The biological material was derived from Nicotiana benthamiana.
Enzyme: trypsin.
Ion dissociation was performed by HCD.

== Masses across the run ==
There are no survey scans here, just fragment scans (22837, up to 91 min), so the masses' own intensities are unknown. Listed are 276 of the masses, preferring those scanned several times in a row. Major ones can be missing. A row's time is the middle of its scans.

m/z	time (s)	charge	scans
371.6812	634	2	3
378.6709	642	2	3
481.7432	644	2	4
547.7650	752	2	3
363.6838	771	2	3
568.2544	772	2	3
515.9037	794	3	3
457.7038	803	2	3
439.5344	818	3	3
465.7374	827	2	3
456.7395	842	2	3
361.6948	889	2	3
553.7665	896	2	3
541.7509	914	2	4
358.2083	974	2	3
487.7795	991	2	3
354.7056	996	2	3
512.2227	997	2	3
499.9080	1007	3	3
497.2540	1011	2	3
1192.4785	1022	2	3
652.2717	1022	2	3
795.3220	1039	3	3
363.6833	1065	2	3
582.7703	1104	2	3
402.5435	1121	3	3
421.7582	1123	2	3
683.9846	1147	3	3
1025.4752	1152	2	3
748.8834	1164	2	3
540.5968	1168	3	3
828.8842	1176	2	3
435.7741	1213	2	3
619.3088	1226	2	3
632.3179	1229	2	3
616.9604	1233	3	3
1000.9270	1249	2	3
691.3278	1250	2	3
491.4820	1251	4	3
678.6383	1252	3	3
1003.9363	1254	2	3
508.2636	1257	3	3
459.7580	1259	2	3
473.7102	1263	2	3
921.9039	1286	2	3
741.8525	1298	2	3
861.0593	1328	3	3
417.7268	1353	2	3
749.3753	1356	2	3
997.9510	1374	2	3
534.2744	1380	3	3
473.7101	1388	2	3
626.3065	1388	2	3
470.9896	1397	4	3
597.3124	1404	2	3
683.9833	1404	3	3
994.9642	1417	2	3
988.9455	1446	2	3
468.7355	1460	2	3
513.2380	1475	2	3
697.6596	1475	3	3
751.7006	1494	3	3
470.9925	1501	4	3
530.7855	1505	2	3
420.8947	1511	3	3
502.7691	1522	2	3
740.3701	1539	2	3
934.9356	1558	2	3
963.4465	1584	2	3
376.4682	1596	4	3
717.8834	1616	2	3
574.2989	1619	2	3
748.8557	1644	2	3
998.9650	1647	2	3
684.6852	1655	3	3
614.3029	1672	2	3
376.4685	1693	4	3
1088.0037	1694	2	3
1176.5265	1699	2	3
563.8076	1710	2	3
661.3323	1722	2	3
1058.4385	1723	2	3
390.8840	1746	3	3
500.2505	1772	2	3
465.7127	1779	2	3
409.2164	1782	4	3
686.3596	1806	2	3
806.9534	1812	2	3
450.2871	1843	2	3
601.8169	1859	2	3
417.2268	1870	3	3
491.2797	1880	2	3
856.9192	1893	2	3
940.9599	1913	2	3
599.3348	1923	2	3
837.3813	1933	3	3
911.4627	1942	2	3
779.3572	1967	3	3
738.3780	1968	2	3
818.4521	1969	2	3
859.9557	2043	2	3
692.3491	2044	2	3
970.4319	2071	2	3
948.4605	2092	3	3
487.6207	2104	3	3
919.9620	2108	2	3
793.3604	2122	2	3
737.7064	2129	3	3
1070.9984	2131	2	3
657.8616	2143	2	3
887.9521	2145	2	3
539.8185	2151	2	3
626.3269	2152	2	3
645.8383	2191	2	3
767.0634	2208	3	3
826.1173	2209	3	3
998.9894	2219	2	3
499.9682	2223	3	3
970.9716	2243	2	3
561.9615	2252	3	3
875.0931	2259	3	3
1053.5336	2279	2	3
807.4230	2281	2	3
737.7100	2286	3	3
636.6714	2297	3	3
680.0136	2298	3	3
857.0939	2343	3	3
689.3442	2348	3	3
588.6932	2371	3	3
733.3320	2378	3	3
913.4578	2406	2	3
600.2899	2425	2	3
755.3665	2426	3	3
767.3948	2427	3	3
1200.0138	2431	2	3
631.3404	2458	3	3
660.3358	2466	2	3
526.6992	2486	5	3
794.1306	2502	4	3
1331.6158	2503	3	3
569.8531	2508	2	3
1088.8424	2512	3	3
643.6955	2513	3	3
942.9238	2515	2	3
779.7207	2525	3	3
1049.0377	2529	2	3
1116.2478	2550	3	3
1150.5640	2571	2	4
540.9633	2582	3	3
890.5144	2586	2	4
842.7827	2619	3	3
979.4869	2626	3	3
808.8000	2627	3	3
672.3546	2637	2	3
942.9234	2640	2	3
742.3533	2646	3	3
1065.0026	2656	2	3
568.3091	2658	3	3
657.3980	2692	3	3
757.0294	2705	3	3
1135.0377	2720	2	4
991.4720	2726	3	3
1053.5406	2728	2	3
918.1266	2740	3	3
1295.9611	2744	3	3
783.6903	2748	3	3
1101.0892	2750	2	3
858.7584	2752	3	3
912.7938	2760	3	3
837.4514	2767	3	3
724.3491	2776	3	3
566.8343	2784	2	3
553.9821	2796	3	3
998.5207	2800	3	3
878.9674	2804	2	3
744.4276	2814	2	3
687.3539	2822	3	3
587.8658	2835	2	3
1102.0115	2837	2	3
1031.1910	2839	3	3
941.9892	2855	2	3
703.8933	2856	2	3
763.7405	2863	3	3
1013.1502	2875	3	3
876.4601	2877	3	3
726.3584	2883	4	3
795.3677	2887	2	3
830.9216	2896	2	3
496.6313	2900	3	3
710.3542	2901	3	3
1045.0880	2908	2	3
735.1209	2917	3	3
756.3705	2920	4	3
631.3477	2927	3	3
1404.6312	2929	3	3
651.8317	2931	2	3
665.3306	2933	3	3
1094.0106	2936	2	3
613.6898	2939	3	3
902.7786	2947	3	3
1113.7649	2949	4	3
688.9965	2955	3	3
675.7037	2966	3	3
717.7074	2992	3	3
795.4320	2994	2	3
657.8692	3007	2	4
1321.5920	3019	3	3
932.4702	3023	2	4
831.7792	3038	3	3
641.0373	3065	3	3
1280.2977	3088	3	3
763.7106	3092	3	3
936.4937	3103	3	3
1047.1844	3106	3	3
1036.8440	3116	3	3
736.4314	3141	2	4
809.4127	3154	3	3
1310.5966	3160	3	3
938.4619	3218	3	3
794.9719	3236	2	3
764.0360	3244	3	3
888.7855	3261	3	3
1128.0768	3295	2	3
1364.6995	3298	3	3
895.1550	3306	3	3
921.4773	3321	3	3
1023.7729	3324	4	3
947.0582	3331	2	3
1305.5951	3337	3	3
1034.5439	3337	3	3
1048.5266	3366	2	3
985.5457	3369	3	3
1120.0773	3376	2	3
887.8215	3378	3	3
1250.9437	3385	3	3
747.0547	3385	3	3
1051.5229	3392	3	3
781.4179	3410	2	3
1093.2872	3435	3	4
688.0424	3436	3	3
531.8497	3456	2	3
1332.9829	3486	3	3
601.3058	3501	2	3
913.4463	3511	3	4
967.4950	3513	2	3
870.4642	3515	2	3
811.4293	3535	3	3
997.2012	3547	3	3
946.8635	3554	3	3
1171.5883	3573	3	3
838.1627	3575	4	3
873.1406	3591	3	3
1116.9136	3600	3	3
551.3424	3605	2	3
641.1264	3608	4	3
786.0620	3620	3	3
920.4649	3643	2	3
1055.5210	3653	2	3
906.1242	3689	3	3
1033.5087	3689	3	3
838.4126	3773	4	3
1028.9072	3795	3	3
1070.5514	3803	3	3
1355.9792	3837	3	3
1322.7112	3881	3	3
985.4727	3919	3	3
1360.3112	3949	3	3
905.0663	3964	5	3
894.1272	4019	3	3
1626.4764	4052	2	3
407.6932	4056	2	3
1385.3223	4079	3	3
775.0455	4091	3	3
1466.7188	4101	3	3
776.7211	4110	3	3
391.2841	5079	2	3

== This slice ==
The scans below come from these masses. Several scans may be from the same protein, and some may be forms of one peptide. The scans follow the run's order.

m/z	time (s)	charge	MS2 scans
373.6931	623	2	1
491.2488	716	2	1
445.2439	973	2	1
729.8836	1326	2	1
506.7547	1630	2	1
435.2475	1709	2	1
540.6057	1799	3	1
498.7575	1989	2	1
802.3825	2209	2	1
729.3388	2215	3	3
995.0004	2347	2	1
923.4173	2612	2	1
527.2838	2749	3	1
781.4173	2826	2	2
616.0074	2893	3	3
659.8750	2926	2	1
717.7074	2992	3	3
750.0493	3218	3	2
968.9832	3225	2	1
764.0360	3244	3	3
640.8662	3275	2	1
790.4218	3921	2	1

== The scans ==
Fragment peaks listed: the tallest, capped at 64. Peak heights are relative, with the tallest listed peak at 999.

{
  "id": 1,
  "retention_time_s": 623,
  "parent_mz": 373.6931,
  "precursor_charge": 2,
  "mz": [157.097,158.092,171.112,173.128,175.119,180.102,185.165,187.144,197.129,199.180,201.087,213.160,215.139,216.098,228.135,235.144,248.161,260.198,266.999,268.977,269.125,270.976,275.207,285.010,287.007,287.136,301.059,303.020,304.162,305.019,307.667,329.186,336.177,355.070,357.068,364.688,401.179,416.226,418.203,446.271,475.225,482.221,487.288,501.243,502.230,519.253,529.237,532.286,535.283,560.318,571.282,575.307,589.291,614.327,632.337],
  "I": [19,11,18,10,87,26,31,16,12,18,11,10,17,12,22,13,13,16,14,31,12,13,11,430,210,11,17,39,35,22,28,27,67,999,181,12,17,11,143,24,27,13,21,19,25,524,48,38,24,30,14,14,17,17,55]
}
Proposed peptides:
1) GGLTNER (prob. 0.99)
Peak assignments: [(158.092, "y1-NH3"), (175.119, "y1"), (228.135, "b3"), (287.136, "y2-NH3"), (304.162, "y2"), (307.667, "y5-H2O++"), (329.186, "b4"), (336.177, "y6-H2O++"), (364.688, "prec-H2O++"), (401.179, "y3-NH3"), (418.203, "y3"), (501.243, "y4-H2O"), (502.230, "y4-NH3"), (519.253, "y4"), (614.327, "y5-H2O"), (632.337, "y5")]

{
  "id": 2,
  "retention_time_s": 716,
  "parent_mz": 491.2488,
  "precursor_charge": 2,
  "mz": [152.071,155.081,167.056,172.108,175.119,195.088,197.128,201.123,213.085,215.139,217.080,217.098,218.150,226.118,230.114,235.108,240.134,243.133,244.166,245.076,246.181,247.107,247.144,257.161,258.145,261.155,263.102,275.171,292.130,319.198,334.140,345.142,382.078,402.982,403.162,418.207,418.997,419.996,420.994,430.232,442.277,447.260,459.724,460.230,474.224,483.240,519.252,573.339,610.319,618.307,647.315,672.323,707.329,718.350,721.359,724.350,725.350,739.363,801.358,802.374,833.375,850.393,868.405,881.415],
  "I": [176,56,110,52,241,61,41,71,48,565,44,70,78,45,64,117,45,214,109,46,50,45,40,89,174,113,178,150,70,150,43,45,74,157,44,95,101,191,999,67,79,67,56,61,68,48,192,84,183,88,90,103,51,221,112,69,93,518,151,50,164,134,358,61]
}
Proposed peptides:
1) LEEYQTAK (prob. 0.99)
Peak assignments: [(201.123, "y2-NH3"), (215.139, "a2"), (218.150, "y2"), (243.133, "b2"), (319.198, "y3"), (430.232, "y4-NH3"), (447.260, "y4"), (610.319, "y5"), (721.359, "y6-H2O"), (739.363, "y6"), (850.393, "y7-H2O"), (868.405, "y7")]

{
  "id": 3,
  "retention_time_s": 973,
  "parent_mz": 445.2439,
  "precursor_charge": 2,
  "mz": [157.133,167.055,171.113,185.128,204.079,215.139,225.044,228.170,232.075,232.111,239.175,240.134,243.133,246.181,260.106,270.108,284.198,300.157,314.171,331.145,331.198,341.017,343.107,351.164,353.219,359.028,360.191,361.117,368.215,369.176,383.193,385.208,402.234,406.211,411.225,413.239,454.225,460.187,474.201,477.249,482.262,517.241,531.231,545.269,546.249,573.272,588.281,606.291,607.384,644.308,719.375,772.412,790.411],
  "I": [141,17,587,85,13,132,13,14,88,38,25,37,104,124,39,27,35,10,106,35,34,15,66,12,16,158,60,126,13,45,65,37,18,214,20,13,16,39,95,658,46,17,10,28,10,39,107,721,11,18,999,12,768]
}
Proposed peptides:
1) VALEAC(cam)VK (prob. 0.99)
Peak assignments: [(157.133, "internal-AL-CO"), (171.113, "b2"), (185.128, "internal-AL"), (204.079, "internal-AC(cam)-CO"), (215.139, "internal-LE-CO"), (228.170, "y2-H2O"), (232.075, "internal-AC(cam)"), (232.111, "internal-C(cam)V-CO"), (243.133, "internal-LE"), (246.181, "y2"), (260.106, "internal-C(cam)V"), (284.198, "b3"), (314.171, "internal-ALE"), (331.145, "internal-AC(cam)V"), (343.107, "internal-EAC(cam)-H2O"), (360.191, "y6++"), (361.117, "internal-EAC(cam)"), (385.208, "internal-ALEA"), (406.211, "y3"), (413.239, "b4"), (460.187, "internal-EAC(cam)V"), (474.201, "internal-LEAC(cam)"), (477.249, "y4"), (588.281, "y5-H2O"), (606.291, "y5"), (644.308, "b6"), (719.375, "y6"), (790.411, "y7")]

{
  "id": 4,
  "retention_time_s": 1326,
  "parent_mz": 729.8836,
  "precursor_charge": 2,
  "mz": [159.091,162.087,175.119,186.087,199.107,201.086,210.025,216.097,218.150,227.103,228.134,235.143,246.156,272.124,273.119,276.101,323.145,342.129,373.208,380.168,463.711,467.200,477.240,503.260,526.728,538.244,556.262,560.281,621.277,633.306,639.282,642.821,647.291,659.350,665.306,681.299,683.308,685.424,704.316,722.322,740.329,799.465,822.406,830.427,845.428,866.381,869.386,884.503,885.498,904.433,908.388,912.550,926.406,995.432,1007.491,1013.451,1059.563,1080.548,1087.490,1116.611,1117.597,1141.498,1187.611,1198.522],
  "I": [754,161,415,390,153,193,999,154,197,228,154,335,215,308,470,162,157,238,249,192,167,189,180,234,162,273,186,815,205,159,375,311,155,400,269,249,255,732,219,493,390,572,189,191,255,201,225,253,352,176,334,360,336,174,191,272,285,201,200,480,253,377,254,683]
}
Proposed peptides:
1) AAEAGM(ox)INPSLAVAK (prob. 0.90)
Peak assignments: [(218.150, "y2"), (272.124, "b3"), (685.424, "y7"), (799.465, "y8"), (912.550, "y9"), (1116.611, "y11")]

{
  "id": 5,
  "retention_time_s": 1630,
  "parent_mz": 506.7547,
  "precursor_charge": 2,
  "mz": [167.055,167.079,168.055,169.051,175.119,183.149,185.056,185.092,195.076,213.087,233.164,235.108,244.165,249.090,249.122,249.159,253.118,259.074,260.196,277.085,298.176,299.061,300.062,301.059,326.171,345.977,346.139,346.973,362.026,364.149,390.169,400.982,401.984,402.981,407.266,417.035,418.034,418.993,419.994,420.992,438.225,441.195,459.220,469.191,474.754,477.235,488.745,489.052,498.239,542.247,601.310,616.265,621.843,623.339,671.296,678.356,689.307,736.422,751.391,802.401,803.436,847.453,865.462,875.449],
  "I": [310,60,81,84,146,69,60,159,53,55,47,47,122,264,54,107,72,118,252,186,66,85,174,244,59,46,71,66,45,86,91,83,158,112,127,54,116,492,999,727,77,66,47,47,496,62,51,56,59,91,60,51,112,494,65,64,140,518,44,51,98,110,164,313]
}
Proposed peptides:
1) M(ox)ELDTFLK (prob. 0.99)
Peak assignments: [(213.087, "b2-CH4SO"), (249.090, "a2"), (259.074, "b2-H2O"), (260.196, "y2"), (277.085, "b2"), (326.171, "b3-CH4SO"), (346.139, "internal-DTF-H2O"), (364.149, "internal-DTF"), (390.169, "b3"), (407.266, "y3"), (441.195, "b4-CH4SO"), (474.754, "prec-CH4SO++"), (477.235, "internal-LDTF"), (498.239, "prec-NH3++"), (542.247, "b5-CH4SO"), (623.339, "y5"), (736.422, "y6"), (802.401, "b7-CH4SO"), (847.453, "y7-H2O"), (865.462, "y7")]

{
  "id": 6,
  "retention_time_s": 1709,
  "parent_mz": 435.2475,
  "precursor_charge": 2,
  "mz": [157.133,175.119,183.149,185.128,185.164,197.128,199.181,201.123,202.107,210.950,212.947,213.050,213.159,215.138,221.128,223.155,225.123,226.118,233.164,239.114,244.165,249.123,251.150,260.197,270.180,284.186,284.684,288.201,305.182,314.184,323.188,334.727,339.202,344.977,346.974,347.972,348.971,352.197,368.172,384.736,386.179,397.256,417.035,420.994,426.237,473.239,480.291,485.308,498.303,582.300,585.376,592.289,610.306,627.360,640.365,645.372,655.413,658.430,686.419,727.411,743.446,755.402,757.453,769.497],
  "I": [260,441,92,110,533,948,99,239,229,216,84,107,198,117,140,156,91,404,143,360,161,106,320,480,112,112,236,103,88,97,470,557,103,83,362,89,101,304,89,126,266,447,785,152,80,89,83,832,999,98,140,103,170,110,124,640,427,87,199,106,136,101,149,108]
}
Proposed peptides:
1) (pyro)-QLFTHLK (prob. 0.98)
Peak assignments: [(197.128, "a2"), (225.123, "b2"), (260.197, "y2"), (314.184, "y5-H2O++"), (323.188, "y5++"), (352.197, "internal-THL"), (368.172, "internal-FTH-H2O"), (386.179, "internal-FTH"), (397.256, "y3"), (473.239, "b4"), (480.291, "y4-H2O"), (498.303, "y4"), (592.289, "b5-H2O"), (627.360, "y5-H2O"), (645.372, "y5")]

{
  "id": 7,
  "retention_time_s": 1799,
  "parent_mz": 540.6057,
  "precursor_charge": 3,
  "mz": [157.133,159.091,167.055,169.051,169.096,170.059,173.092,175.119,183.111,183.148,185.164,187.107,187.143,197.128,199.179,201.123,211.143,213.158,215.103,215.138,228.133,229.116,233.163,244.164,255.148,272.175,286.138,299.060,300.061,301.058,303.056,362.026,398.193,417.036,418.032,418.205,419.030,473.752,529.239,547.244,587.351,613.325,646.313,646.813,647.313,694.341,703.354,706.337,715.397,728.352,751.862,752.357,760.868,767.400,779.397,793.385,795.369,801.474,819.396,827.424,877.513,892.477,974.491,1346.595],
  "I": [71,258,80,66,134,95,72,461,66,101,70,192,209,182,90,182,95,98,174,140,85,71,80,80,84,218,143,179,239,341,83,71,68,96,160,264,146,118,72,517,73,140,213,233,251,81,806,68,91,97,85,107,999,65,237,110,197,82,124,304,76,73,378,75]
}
Proposed peptides:
1) VDLLRDDFVEQDR (prob. 0.99)
Peak assignments: [(175.119, "y1"), (187.107, "a2"), (201.123, "internal-DL-CO"), (215.103, "b2"), (229.116, "internal-DL"), (418.205, "y3"), (529.239, "y4-H2O"), (547.244, "y4"), (646.313, "y5"), (646.813, "y10++"), (647.313, "y10++ 13C"), (703.354, "y11++"), (751.862, "y12-H2O++"), (752.357, "y12-NH3++"), (760.868, "y12++"), (793.385, "y6"), (827.424, "b7"), (974.491, "b8")]

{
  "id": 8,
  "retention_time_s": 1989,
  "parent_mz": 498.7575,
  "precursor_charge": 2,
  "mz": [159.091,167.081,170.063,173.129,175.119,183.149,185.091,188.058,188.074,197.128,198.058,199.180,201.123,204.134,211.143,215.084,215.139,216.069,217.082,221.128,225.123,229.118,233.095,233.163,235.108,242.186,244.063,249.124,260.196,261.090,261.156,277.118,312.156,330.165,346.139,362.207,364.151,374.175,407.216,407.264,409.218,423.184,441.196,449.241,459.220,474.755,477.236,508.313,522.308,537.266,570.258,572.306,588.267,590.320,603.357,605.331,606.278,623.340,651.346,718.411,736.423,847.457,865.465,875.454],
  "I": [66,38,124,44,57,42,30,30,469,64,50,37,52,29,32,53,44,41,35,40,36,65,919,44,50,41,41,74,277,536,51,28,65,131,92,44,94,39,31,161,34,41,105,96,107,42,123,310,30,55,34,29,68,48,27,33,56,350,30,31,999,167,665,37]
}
Relative to scan 5, the neutral mass is about 15.99 Da lighter. The peaks in common include that scan's y2, y3, y5, y6 and y7. Moved by the same mass: that scan's b2 to 261.090, b3 to 374.175.
Proposed peptides:
1) MELDTFLK (prob. 0.99)
Peak assignments: [(201.123, "internal-LD-CO"), (217.082, "internal-DT"), (221.128, "internal-TF-CO"), (229.118, "internal-LD"), (233.095, "a2"), (242.186, "y2-H2O"), (249.124, "internal-TF"), (260.196, "y2"), (261.090, "b2"), (312.156, "internal-LDT-H2O"), (330.165, "internal-LDT"), (346.139, "internal-DTF-H2O"), (362.207, "internal-TFL"), (364.151, "internal-DTF"), (374.175, "b3"), (407.264, "y3"), (477.236, "internal-LDTF"), (508.313, "y4"), (605.331, "y5-H2O"), (623.340, "y5"), (718.411, "y6-H2O"), (736.423, "y6"), (847.457, "y7-H2O"), (865.465, "y7")]

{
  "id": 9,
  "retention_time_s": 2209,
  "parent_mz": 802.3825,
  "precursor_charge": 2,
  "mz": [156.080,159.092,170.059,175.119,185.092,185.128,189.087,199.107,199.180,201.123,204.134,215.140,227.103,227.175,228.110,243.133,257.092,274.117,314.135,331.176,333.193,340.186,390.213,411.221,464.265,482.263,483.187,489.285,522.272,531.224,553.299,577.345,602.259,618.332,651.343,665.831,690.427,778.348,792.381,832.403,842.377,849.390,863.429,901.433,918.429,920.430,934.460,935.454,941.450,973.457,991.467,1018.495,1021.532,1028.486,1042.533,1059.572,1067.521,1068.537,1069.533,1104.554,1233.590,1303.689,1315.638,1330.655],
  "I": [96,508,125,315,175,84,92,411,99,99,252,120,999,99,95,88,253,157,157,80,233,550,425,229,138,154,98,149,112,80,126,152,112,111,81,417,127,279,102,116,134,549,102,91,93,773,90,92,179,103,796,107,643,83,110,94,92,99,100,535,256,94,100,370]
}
Proposed peptides: no confident match

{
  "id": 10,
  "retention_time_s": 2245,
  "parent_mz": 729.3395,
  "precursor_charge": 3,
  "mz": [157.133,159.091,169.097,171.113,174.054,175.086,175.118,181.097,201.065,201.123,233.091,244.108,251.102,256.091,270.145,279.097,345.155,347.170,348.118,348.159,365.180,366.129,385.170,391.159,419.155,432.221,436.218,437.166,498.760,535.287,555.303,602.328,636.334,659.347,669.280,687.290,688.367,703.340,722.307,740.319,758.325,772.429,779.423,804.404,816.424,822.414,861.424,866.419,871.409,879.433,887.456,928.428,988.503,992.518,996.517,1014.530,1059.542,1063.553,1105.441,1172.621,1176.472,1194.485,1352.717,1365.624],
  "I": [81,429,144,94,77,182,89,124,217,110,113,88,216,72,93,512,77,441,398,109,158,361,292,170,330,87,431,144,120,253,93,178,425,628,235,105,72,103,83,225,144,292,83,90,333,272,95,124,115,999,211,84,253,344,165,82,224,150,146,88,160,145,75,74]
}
Proposed peptides: no confident match
A peptide near this m/z would explain some peaks: IPSAVGYQPTLATDLGGLQER (3+), giving y1 175.118, y3 432.221, y5 602.328, y6 659.347, b7 688.367, y7 772.429, b8 816.424, y8 887.456, y9 988.503, b10 1014.530, y10 1059.542, y11 1172.621

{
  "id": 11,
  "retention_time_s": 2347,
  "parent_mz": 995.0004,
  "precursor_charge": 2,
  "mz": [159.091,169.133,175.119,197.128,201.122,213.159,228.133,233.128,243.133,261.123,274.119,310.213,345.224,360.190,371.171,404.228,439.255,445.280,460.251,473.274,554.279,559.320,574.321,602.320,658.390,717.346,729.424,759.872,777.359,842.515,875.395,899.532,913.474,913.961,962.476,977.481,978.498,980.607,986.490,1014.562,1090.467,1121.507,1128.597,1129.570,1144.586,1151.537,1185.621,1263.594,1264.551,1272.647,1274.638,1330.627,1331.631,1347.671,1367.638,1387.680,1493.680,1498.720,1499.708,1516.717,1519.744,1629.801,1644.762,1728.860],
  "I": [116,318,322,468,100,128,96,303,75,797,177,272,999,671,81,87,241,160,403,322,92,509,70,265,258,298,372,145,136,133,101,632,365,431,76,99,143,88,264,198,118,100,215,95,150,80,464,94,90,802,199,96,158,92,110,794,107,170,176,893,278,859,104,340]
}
Proposed peptides:
1) YPVLEDSGNDGLAVVDGLR (prob. 0.99)
Peak assignments: [(169.133, "internal-PV-CO"), (175.119, "y1"), (197.128, "internal-PV"), (213.159, "internal-VL"), (233.128, "a2"), (243.133, "internal-LE"), (261.123, "b2"), (310.213, "internal-PVL"), (345.224, "y3"), (360.190, "b3"), (439.255, "internal-PVLE"), (445.280, "a4"), (460.251, "y4"), (473.274, "b4"), (554.279, "internal-PVLED"), (559.320, "y5"), (574.321, "a5"), (602.320, "b5"), (658.390, "y6"), (717.346, "b6"), (729.424, "y7"), (842.515, "y8"), (899.532, "y9"), (913.474, "y18++"), (986.490, "prec-NH3++"), (1014.562, "y10"), (1090.467, "b10"), (1128.597, "y11"), (1185.621, "y12"), (1272.647, "y13"), (1331.631, "b13"), (1387.680, "y14"), (1498.720, "y15-H2O"), (1499.708, "y15-NH3"), (1516.717, "y15"), (1629.801, "y16"), (1644.762, "b16"), (1728.860, "y17")]

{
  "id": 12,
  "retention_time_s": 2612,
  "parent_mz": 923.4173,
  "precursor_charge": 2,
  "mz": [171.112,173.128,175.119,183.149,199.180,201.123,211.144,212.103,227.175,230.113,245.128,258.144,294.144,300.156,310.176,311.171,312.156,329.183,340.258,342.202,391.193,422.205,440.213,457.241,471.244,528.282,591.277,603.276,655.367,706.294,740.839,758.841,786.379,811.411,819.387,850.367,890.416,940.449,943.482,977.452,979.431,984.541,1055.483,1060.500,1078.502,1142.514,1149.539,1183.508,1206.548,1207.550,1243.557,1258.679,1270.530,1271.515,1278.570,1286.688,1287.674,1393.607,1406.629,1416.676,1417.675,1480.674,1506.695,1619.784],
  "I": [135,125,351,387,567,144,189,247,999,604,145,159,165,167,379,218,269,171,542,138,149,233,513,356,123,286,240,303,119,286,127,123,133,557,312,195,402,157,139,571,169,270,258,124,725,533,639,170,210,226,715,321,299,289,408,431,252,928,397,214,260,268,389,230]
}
Proposed peptides:
1) (pyro)-QVTQYTSDEPWAFYK (prob. 0.99)
Peak assignments: [(294.144, "b3-H2O"), (310.176, "y2"), (311.171, "internal-VTQ-H2O"), (312.156, "b3"), (329.183, "internal-VTQ"), (422.205, "b4-H2O"), (440.213, "b4"), (457.241, "y3"), (528.282, "y4"), (603.276, "b5"), (758.841, "y12-H2O++"), (811.411, "y6"), (940.449, "y7"), (1055.483, "y8"), (1142.514, "y9"), (1243.557, "y10"), (1406.629, "y11")]

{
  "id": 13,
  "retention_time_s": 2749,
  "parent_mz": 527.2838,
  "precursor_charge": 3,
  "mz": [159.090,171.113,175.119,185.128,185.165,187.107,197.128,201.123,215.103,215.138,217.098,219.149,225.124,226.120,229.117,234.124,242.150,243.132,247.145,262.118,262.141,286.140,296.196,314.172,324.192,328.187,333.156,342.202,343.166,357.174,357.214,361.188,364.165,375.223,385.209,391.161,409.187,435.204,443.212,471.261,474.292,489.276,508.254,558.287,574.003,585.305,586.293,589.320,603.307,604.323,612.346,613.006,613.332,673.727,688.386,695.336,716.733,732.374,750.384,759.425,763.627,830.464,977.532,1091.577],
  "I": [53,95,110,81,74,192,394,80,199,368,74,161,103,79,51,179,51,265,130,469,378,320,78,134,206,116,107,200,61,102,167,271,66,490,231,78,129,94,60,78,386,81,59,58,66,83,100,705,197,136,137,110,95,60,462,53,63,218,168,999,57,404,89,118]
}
Proposed peptides:
1) EIVFNFAAVDVLDK (prob. 0.99)
Peak assignments: [(171.113, "internal-AV"), (187.107, "internal-VD-CO"), (201.123, "internal-LD-CO"), (215.103, "internal-VD"), (215.138, "a2"), (219.149, "internal-VF-CO"), (225.124, "b2-H2O"), (229.117, "internal-LD"), (234.124, "internal-FN-CO"), (242.150, "internal-AAV"), (243.132, "b2"), (247.145, "internal-VF"), (262.118, "internal-FN"), (262.141, "y2"), (286.140, "internal-AVD"), (314.172, "internal-VDV"), (324.192, "b3-H2O"), (328.187, "internal-DVL"), (333.156, "internal-NFA"), (342.202, "b3"), (357.174, "internal-AAVD"), (357.214, "y3-H2O"), (361.188, "internal-VFN"), (375.223, "y3"), (385.209, "internal-AVDV"), (409.187, "internal-FNF"), (443.212, "internal-DVLD"), (471.261, "b4-H2O"), (474.292, "y4"), (489.276, "b4"), (508.254, "internal-VFNF"), (585.305, "b5-H2O"), (586.293, "b5-NH3"), (589.320, "y5"), (603.307, "b5"), (688.386, "y6"), (732.374, "b6-H2O"), (750.384, "b6"), (759.425, "y7"), (830.464, "y8"), (977.532, "y9"), (1091.577, "y10")]

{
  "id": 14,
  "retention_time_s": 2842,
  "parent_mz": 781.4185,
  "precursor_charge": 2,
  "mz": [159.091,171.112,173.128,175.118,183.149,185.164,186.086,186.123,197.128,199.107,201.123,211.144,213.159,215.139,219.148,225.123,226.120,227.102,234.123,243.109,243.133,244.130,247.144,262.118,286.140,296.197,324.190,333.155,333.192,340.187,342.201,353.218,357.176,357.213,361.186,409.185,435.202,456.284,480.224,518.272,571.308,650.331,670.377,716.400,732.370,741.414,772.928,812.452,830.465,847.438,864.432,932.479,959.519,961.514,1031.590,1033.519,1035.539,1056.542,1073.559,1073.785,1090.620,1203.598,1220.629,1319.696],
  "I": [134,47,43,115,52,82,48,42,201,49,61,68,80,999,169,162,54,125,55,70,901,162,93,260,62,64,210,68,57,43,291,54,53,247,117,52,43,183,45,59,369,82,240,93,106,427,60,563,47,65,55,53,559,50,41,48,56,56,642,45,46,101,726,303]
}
Compared with scan 13, this peptide measures about 18.01 Da lighter. The peaks in common include scan 13's b2 and b3. Moved by the same mass: that scan's y2 to 244.130, y3 to 357.213, y4 to 456.284, y5 to 571.308, y6 to 670.377.
Proposed peptides:
1) EIVFNFAAVDVLD(-h2o)K (prob. 0.90)
Peak assignments: [(171.112, "internal-AV"), (185.164, "internal-IV-CO"), (213.159, "internal-IV"), (215.139, "a2"), (219.148, "internal-VF-CO"), (225.123, "b2-H2O"), (226.120, "y2-H2O"), (227.102, "y2-NH3"), (234.123, "internal-FN-CO"), (243.133, "b2"), (244.130, "y2"), (247.144, "internal-VF"), (262.118, "internal-FN"), (286.140, "internal-AVD"), (324.190, "b3-H2O"), (333.155, "internal-NFA"), (340.187, "y3-NH3"), (342.201, "b3"), (357.176, "internal-AAVD"), (357.213, "y3"), (361.186, "internal-VFN"), (409.185, "internal-FNF"), (456.284, "y4"), (480.224, "internal-FNFA"), (571.308, "y5"), (670.377, "y6"), (732.370, "b6-H2O"), (741.414, "y7"), (812.452, "y8"), (959.519, "y9"), (1056.542, "y10-NH3"), (1073.559, "y10"), (1203.598, "y11-NH3"), (1220.629, "y11"), (1319.696, "y12")]

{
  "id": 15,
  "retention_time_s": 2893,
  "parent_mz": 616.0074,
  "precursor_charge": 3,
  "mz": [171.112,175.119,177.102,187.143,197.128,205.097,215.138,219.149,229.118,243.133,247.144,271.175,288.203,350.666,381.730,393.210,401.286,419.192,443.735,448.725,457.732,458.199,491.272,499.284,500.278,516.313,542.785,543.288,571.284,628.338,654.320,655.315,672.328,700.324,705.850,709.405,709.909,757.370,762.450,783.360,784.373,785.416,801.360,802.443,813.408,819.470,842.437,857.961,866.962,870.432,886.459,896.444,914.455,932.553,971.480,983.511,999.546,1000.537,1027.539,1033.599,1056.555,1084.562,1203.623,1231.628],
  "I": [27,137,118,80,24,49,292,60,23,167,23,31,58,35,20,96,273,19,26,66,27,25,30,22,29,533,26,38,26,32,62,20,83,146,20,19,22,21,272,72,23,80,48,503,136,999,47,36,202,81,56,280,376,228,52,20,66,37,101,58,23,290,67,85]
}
Proposed peptides:
1) LEGERDITLGFVDLLR (prob. 0.99)
Peak assignments: [(171.112, "internal-LG"), (175.119, "y1"), (177.102, "internal-GF-CO"), (205.097, "internal-GF"), (215.138, "a2"), (219.149, "internal-FV-CO"), (229.118, "internal-DI"), (243.133, "b2"), (247.144, "internal-FV"), (271.175, "y2-NH3"), (288.203, "y2"), (350.666, "b6++"), (381.730, "y6++"), (401.286, "y3"), (419.192, "internal-GFVD"), (448.725, "b8-H2O++"), (457.732, "b8++"), (458.199, "internal-GERD"), (499.284, "y4-NH3"), (516.313, "y4"), (542.785, "b10++"), (672.328, "a6"), (700.324, "b6"), (709.405, "y12++"), (709.909, "y12++ 13C"), (762.450, "y6"), (785.416, "a7"), (802.443, "y14++"), (813.408, "b7"), (819.470, "y7"), (857.961, "y15-H2O++"), (866.962, "y15++"), (886.459, "a8"), (896.444, "b8-H2O"), (914.455, "b8"), (932.553, "y8"), (999.546, "a9"), (1027.539, "b9"), (1033.599, "y9"), (1084.562, "b10"), (1231.628, "b11")]

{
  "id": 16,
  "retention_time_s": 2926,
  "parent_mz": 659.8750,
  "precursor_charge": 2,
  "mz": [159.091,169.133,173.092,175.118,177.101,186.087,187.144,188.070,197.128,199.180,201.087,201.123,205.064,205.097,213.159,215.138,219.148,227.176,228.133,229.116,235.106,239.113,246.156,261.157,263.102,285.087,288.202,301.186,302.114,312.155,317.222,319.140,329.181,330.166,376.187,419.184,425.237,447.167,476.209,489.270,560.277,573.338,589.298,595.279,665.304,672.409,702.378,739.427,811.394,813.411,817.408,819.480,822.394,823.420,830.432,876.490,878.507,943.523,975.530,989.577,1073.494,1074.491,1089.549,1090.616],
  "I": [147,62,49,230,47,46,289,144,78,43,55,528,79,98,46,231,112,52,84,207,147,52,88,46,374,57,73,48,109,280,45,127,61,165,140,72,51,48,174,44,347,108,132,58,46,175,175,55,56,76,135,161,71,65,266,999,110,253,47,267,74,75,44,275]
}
Proposed peptides:
1) DITLGFVD(cam)LLR (prob. 0.75)
Peak assignments: [(175.118, "y1"), (201.123, "a2"), (229.116, "b2"), (288.202, "y2"), (312.155, "b3-H2O"), (330.166, "b3"), (425.237, "b4-H2O"), (573.338, "y4"), (672.409, "y5"), (819.480, "y6"), (876.490, "y7"), (989.577, "y8"), (1090.616, "y9")]

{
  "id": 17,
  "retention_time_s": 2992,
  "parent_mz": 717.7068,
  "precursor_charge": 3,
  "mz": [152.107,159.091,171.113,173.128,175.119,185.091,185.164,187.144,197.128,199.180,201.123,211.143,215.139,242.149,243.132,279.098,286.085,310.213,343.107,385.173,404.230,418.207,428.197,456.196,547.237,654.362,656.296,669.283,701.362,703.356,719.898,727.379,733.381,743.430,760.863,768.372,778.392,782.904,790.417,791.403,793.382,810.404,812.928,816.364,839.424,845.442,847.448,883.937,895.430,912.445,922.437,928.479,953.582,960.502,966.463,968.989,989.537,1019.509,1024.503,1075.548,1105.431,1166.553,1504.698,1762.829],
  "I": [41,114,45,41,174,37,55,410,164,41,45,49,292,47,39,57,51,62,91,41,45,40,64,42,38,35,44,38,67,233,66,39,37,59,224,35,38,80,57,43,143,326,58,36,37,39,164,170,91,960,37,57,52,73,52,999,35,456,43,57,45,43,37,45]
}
Compared with scan 7, the neutral mass is about 531.30 Da heavier. Shared peaks include that scan's y1, y3, y6, y11++ and y12++. Moved by the same mass, divided by the ion's charge: scan 7's y10++ to 912.445 (y15++ here).
Proposed peptides:
1) ITLGFVDLLRDDFVEQDR (prob. 0.99)
Peak assignments: [(171.113, "internal-LG"), (175.119, "y1"), (187.144, "a2"), (197.128, "b2-H2O"), (215.139, "b2"), (310.213, "b3-H2O"), (418.207, "y3"), (703.356, "y11++"), (760.863, "y12++"), (793.382, "y6"), (810.404, "y13++"), (883.937, "y14++"), (912.445, "y15++"), (968.989, "y16++"), (1019.509, "y17++")]

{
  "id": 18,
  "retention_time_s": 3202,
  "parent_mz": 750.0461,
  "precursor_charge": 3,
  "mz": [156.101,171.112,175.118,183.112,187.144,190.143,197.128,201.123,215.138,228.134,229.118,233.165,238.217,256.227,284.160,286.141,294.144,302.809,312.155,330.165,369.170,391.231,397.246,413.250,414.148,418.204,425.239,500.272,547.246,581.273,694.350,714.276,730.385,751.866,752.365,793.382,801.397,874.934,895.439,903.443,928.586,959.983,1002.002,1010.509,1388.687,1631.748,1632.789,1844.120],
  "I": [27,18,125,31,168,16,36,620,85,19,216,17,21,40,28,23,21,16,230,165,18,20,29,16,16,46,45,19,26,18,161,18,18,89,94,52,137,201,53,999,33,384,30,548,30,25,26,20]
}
Proposed peptides:
1) DITLGFVDLLRD(-h2o)DFVEQDR (prob. 0.45)
2) DITLGFVDLLRDD(-h2o)FVEQDR (prob. 0.45)
These differ only in where the modification sits.
Peak assignments for the first candidate: [(171.112, "internal-LG"), (175.118, "y1"), (187.144, "internal-IT-CO"), (197.128, "internal-IT-H2O"), (201.123, "a2"), (215.138, "internal-IT"), (229.118, "b2"), (312.155, "b3-H2O"), (330.165, "b3"), (418.204, "y3"), (425.239, "b4-H2O"), (500.272, "b5"), (547.246, "y4"), (694.350, "y11++"), (751.866, "y12++"), (752.365, "y12++ 13C"), (793.382, "y6"), (801.397, "y13++"), (874.934, "y14++"), (903.443, "y15++"), (959.983, "y16++"), (1002.002, "y17-NH3++"), (1010.509, "y17++")]

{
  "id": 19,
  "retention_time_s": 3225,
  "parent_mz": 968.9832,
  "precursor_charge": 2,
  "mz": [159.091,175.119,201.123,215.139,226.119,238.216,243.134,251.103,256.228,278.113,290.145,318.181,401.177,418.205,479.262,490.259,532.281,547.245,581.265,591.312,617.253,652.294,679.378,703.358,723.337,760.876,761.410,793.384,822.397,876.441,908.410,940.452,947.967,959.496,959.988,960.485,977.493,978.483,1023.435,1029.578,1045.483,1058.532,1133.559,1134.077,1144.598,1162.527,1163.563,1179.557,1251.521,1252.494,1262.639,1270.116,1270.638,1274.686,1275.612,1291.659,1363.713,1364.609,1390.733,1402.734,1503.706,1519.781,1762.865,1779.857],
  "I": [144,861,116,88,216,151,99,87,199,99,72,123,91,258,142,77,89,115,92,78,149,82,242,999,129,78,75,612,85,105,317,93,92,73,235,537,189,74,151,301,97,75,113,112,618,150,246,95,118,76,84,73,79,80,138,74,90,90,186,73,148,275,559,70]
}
Relative to scan 17, the neutral mass is about 214.15 Da lighter. Recurring here: scan 17's y1, y3, y6, y11++ and y12++.
Proposed peptides:
1) LGFVDLLRDDFVEQDR (prob. 0.90)
Peak assignments: [(175.119, "y1"), (290.145, "y2"), (318.181, "b3"), (401.177, "y3-NH3"), (418.205, "y3"), (532.281, "b5"), (547.245, "y4"), (581.265, "y9-H2O++"), (703.358, "y11++"), (760.876, "y12++"), (793.384, "y6"), (908.410, "y7"), (959.988, "prec-H2O++"), (960.485, "prec-NH3++"), (1023.435, "y8"), (1029.578, "b9"), (1144.598, "b10"), (1162.527, "y9-NH3"), (1275.612, "y10-NH3"), (1291.659, "b11"), (1390.733, "b12"), (1503.706, "y12-NH3"), (1519.781, "b13"), (1762.865, "b15")]

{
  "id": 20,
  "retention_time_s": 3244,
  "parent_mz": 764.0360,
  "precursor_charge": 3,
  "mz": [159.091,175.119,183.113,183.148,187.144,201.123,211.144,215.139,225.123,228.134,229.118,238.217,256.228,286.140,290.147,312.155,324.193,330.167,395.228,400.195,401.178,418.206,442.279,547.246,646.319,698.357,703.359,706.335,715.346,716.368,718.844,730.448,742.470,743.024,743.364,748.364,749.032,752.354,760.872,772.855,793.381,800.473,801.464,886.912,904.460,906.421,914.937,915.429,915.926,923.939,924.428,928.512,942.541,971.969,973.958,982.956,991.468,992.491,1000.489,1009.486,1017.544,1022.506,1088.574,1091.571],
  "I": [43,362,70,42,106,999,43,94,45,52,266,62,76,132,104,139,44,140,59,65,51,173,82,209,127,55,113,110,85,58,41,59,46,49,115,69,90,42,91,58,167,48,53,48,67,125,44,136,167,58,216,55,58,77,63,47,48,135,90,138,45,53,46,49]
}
Relative to scan 17, the neutral mass is about 138.99 Da heavier. The peaks in common include that scan's y1, y3, y6 and y11++.
Proposed peptides:
1) DITLGFVDLLRDDFVEQDR, carrying an aluminium ion in place of three protons (+23.958 Da) at an undetermined site (prob. 0.90)
Peak assignments: [(175.119, "y1"), (187.144, "internal-IT-CO"), (201.123, "a2"), (215.139, "internal-IT"), (229.118, "b2"), (290.147, "y2"), (312.155, "b3-H2O"), (330.167, "b3"), (400.195, "y3-H2O"), (401.178, "y3-NH3"), (418.206, "y3"), (547.246, "y4"), (646.319, "y5"), (703.359, "y11++"), (772.855, "y12++"), (793.381, "y6"), (886.912, "y14-H2O++"), (915.429, "y15-H2O++"), (915.926, "y15-NH3++"), (924.428, "y15++"), (971.969, "y16-H2O++"), (1022.506, "y17-H2O++")]

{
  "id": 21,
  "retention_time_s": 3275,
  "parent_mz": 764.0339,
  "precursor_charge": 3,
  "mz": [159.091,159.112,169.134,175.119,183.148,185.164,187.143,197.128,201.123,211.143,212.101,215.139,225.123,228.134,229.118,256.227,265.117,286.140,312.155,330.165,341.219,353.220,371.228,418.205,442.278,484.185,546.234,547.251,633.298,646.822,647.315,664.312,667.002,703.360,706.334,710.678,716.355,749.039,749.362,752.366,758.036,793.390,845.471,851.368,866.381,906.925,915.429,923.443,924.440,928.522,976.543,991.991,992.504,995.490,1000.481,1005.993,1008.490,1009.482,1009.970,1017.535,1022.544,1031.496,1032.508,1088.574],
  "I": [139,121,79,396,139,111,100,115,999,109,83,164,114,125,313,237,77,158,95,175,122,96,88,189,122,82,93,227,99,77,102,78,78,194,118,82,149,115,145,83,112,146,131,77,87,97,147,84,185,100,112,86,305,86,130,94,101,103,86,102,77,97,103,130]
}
The same precursor as scan 20. Recurring here: that scan's b2, b3, y1, y3, y4, y6, y11++ and y15++.
Proposed peptides:
1) DITLGFVDLLRDDFVEQDR with an aluminium ion in place of three protons (+23.958 Da) (unlocalised) (prob. 0.90)
Peak assignments: [(175.119, "y1"), (187.143, "internal-IT-CO"), (197.128, "internal-IT-H2O"), (201.123, "a2"), (215.139, "internal-IT"), (229.118, "b2"), (265.117, "y4-H2O++"), (312.155, "b3-H2O"), (330.165, "b3"), (418.205, "y3"), (547.251, "y4"), (646.822, "y10++"), (703.360, "y11++"), (749.362, "b13++"), (758.036, "prec-H2O+++"), (793.390, "y6"), (915.429, "y15-H2O++"), (924.440, "y15++"), (991.991, "b17-H2O++"), (1031.496, "y17++")]

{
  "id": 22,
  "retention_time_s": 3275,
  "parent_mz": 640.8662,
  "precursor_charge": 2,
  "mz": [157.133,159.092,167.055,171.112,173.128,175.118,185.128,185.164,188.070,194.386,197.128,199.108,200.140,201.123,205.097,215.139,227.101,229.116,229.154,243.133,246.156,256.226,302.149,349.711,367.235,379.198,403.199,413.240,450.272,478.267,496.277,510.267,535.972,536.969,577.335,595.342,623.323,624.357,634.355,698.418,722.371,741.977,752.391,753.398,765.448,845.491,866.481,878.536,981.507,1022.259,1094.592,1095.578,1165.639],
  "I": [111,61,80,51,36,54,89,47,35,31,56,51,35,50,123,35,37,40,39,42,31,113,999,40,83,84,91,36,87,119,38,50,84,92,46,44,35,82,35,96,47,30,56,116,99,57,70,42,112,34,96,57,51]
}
Proposed peptides:
1) EPLGVVGLITPW (prob. 0.99)
Peak assignments: [(159.092, "Imm-W"), (171.112, "internal-LG"), (197.128, "internal-IT-H2O"), (199.108, "a2"), (205.097, "y1"), (215.139, "internal-IT"), (227.101, "b2"), (302.149, "y2"), (367.235, "internal-PLGV"), (379.198, "b4-H2O"), (403.199, "y3"), (478.267, "b5-H2O"), (496.277, "b5"), (577.335, "b6-H2O"), (595.342, "b6"), (634.355, "b7-H2O"), (765.448, "b8"), (878.536, "b9")]

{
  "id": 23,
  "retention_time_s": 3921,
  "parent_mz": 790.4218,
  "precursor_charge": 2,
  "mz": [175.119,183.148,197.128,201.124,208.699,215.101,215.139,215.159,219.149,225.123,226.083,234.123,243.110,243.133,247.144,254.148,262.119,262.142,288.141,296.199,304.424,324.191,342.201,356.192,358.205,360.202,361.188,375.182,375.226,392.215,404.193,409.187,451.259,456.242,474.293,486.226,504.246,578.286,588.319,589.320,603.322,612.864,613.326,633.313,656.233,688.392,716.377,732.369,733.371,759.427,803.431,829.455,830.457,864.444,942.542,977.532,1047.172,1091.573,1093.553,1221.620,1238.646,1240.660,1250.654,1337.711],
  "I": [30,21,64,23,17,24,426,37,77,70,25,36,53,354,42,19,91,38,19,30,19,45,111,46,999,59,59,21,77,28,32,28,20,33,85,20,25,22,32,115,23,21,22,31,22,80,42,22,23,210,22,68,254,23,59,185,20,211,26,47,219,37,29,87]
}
The same neutral mass as scan 13, at another charge, but 20 min later. Recurring here: scan 13's y3, y4, y5, y6, y7, y8, y9 and y10.
Proposed peptides:
1) EIVFNFAAVDVLDK (prob. 0.99)
Peak assignments: [(215.101, "internal-VD"), (215.139, "a2"), (219.149, "internal-VF-CO"), (225.123, "b2-H2O"), (234.123, "internal-FN-CO"), (243.133, "b2"), (247.144, "internal-VF"), (262.119, "internal-FN"), (262.142, "y2"), (324.191, "b3-H2O"), (342.201, "b3"), (361.188, "internal-VFN"), (375.226, "y3"), (404.193, "internal-NFAA"), (409.187, "internal-FNF"), (474.293, "y4"), (589.320, "y5"), (603.322, "b5"), (688.392, "y6"), (732.369, "b6-H2O"), (759.427, "y7"), (830.457, "y8"), (977.532, "y9"), (1091.573, "y10"), (1221.620, "y11-NH3"), (1238.646, "y11"), (1337.711, "y12")]

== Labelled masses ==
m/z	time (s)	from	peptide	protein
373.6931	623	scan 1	GGLTNER	atp1
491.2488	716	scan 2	LEEYQTAK	SGT1
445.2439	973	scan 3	VALEAC(cam)VK	rbcL
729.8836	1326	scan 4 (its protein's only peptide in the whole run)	AAEAGM(ox)INPSLAVAK	Apyrase 2-like (A0A1U7W7V7) (rests on one peptide)
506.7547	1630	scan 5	M(ox)ELDTFLK	atp1
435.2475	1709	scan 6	(pyro)-QLFTHLK	Large ribosomal subunit protein uL13c (A0A1U7X9B9)
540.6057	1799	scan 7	VDLLRDDFVEQDR	rbcL
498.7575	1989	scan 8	MELDTFLK	atp1
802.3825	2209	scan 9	not assigned	-
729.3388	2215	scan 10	not assigned	-
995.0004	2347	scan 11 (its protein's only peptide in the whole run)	YPVLEDSGNDGLAVVDGLR	Exportin-2 (A0A1S3YR11) (rests on one peptide)
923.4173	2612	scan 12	(pyro)-QVTQYTSDEPWAFYK	a variant or close relative of Betaine aldehyde dehydrogenase, chloroplastic-like (A0A1U7YLS3)
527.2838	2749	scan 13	EIVFNFAAVDVLDK	rbcL
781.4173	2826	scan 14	EIVFNFAAVDVLD(-h2o)K	rbcL
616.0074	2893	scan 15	LEGERDITLGFVDLLR	rbcL
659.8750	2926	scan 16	DITLGFVD(cam)LLR (uncertain)	rbcL, if the peptide is right
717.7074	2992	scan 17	ITLGFVDLLRDDFVEQDR	rbcL
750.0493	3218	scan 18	DITLGFVDLLRD(-h2o)DFVEQDR (site uncertain)	rbcL
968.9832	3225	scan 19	LGFVDLLRDDFVEQDR	rbcL
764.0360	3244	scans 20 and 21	DITLGFVDLLRDDFVEQDR with an aluminium ion in place of three protons (+23.958 Da); the site is not settled	rbcL
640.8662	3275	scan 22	EPLGVVGLITPW	Betaine aldehyde dehydrogenase, chloroplastic-like (A0A1U7YLS3)
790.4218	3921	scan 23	EIVFNFAAVDVLDK	rbcL

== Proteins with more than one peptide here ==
- Scans 1, 5 and 8: 2 peptides of ATP synthase subunit alpha (atp1, Q5M9V4, Nicotiana tabacum). These scans cover residues 487-493 and 495-502 of its 509 residues.
- Scans 3, 7, 13, 14, 15, 17, 18, 19, 20, 21 and 23: 7 peptides of Ribulose bisphosphate carboxylase large chain (rbcL, Q3C1J4, Nicotiana sylvestris). These scans cover residues 335-358, 422-429 and 464-477 of its 477 residues. Scan 16 may belong here too.
- Scans 12 and 22: 2 peptides of Betaine aldehyde dehydrogenase, chloroplastic-like (LOC104245802, A0A1U7YLS3, Nicotiana sylvestris) or of its close relatives.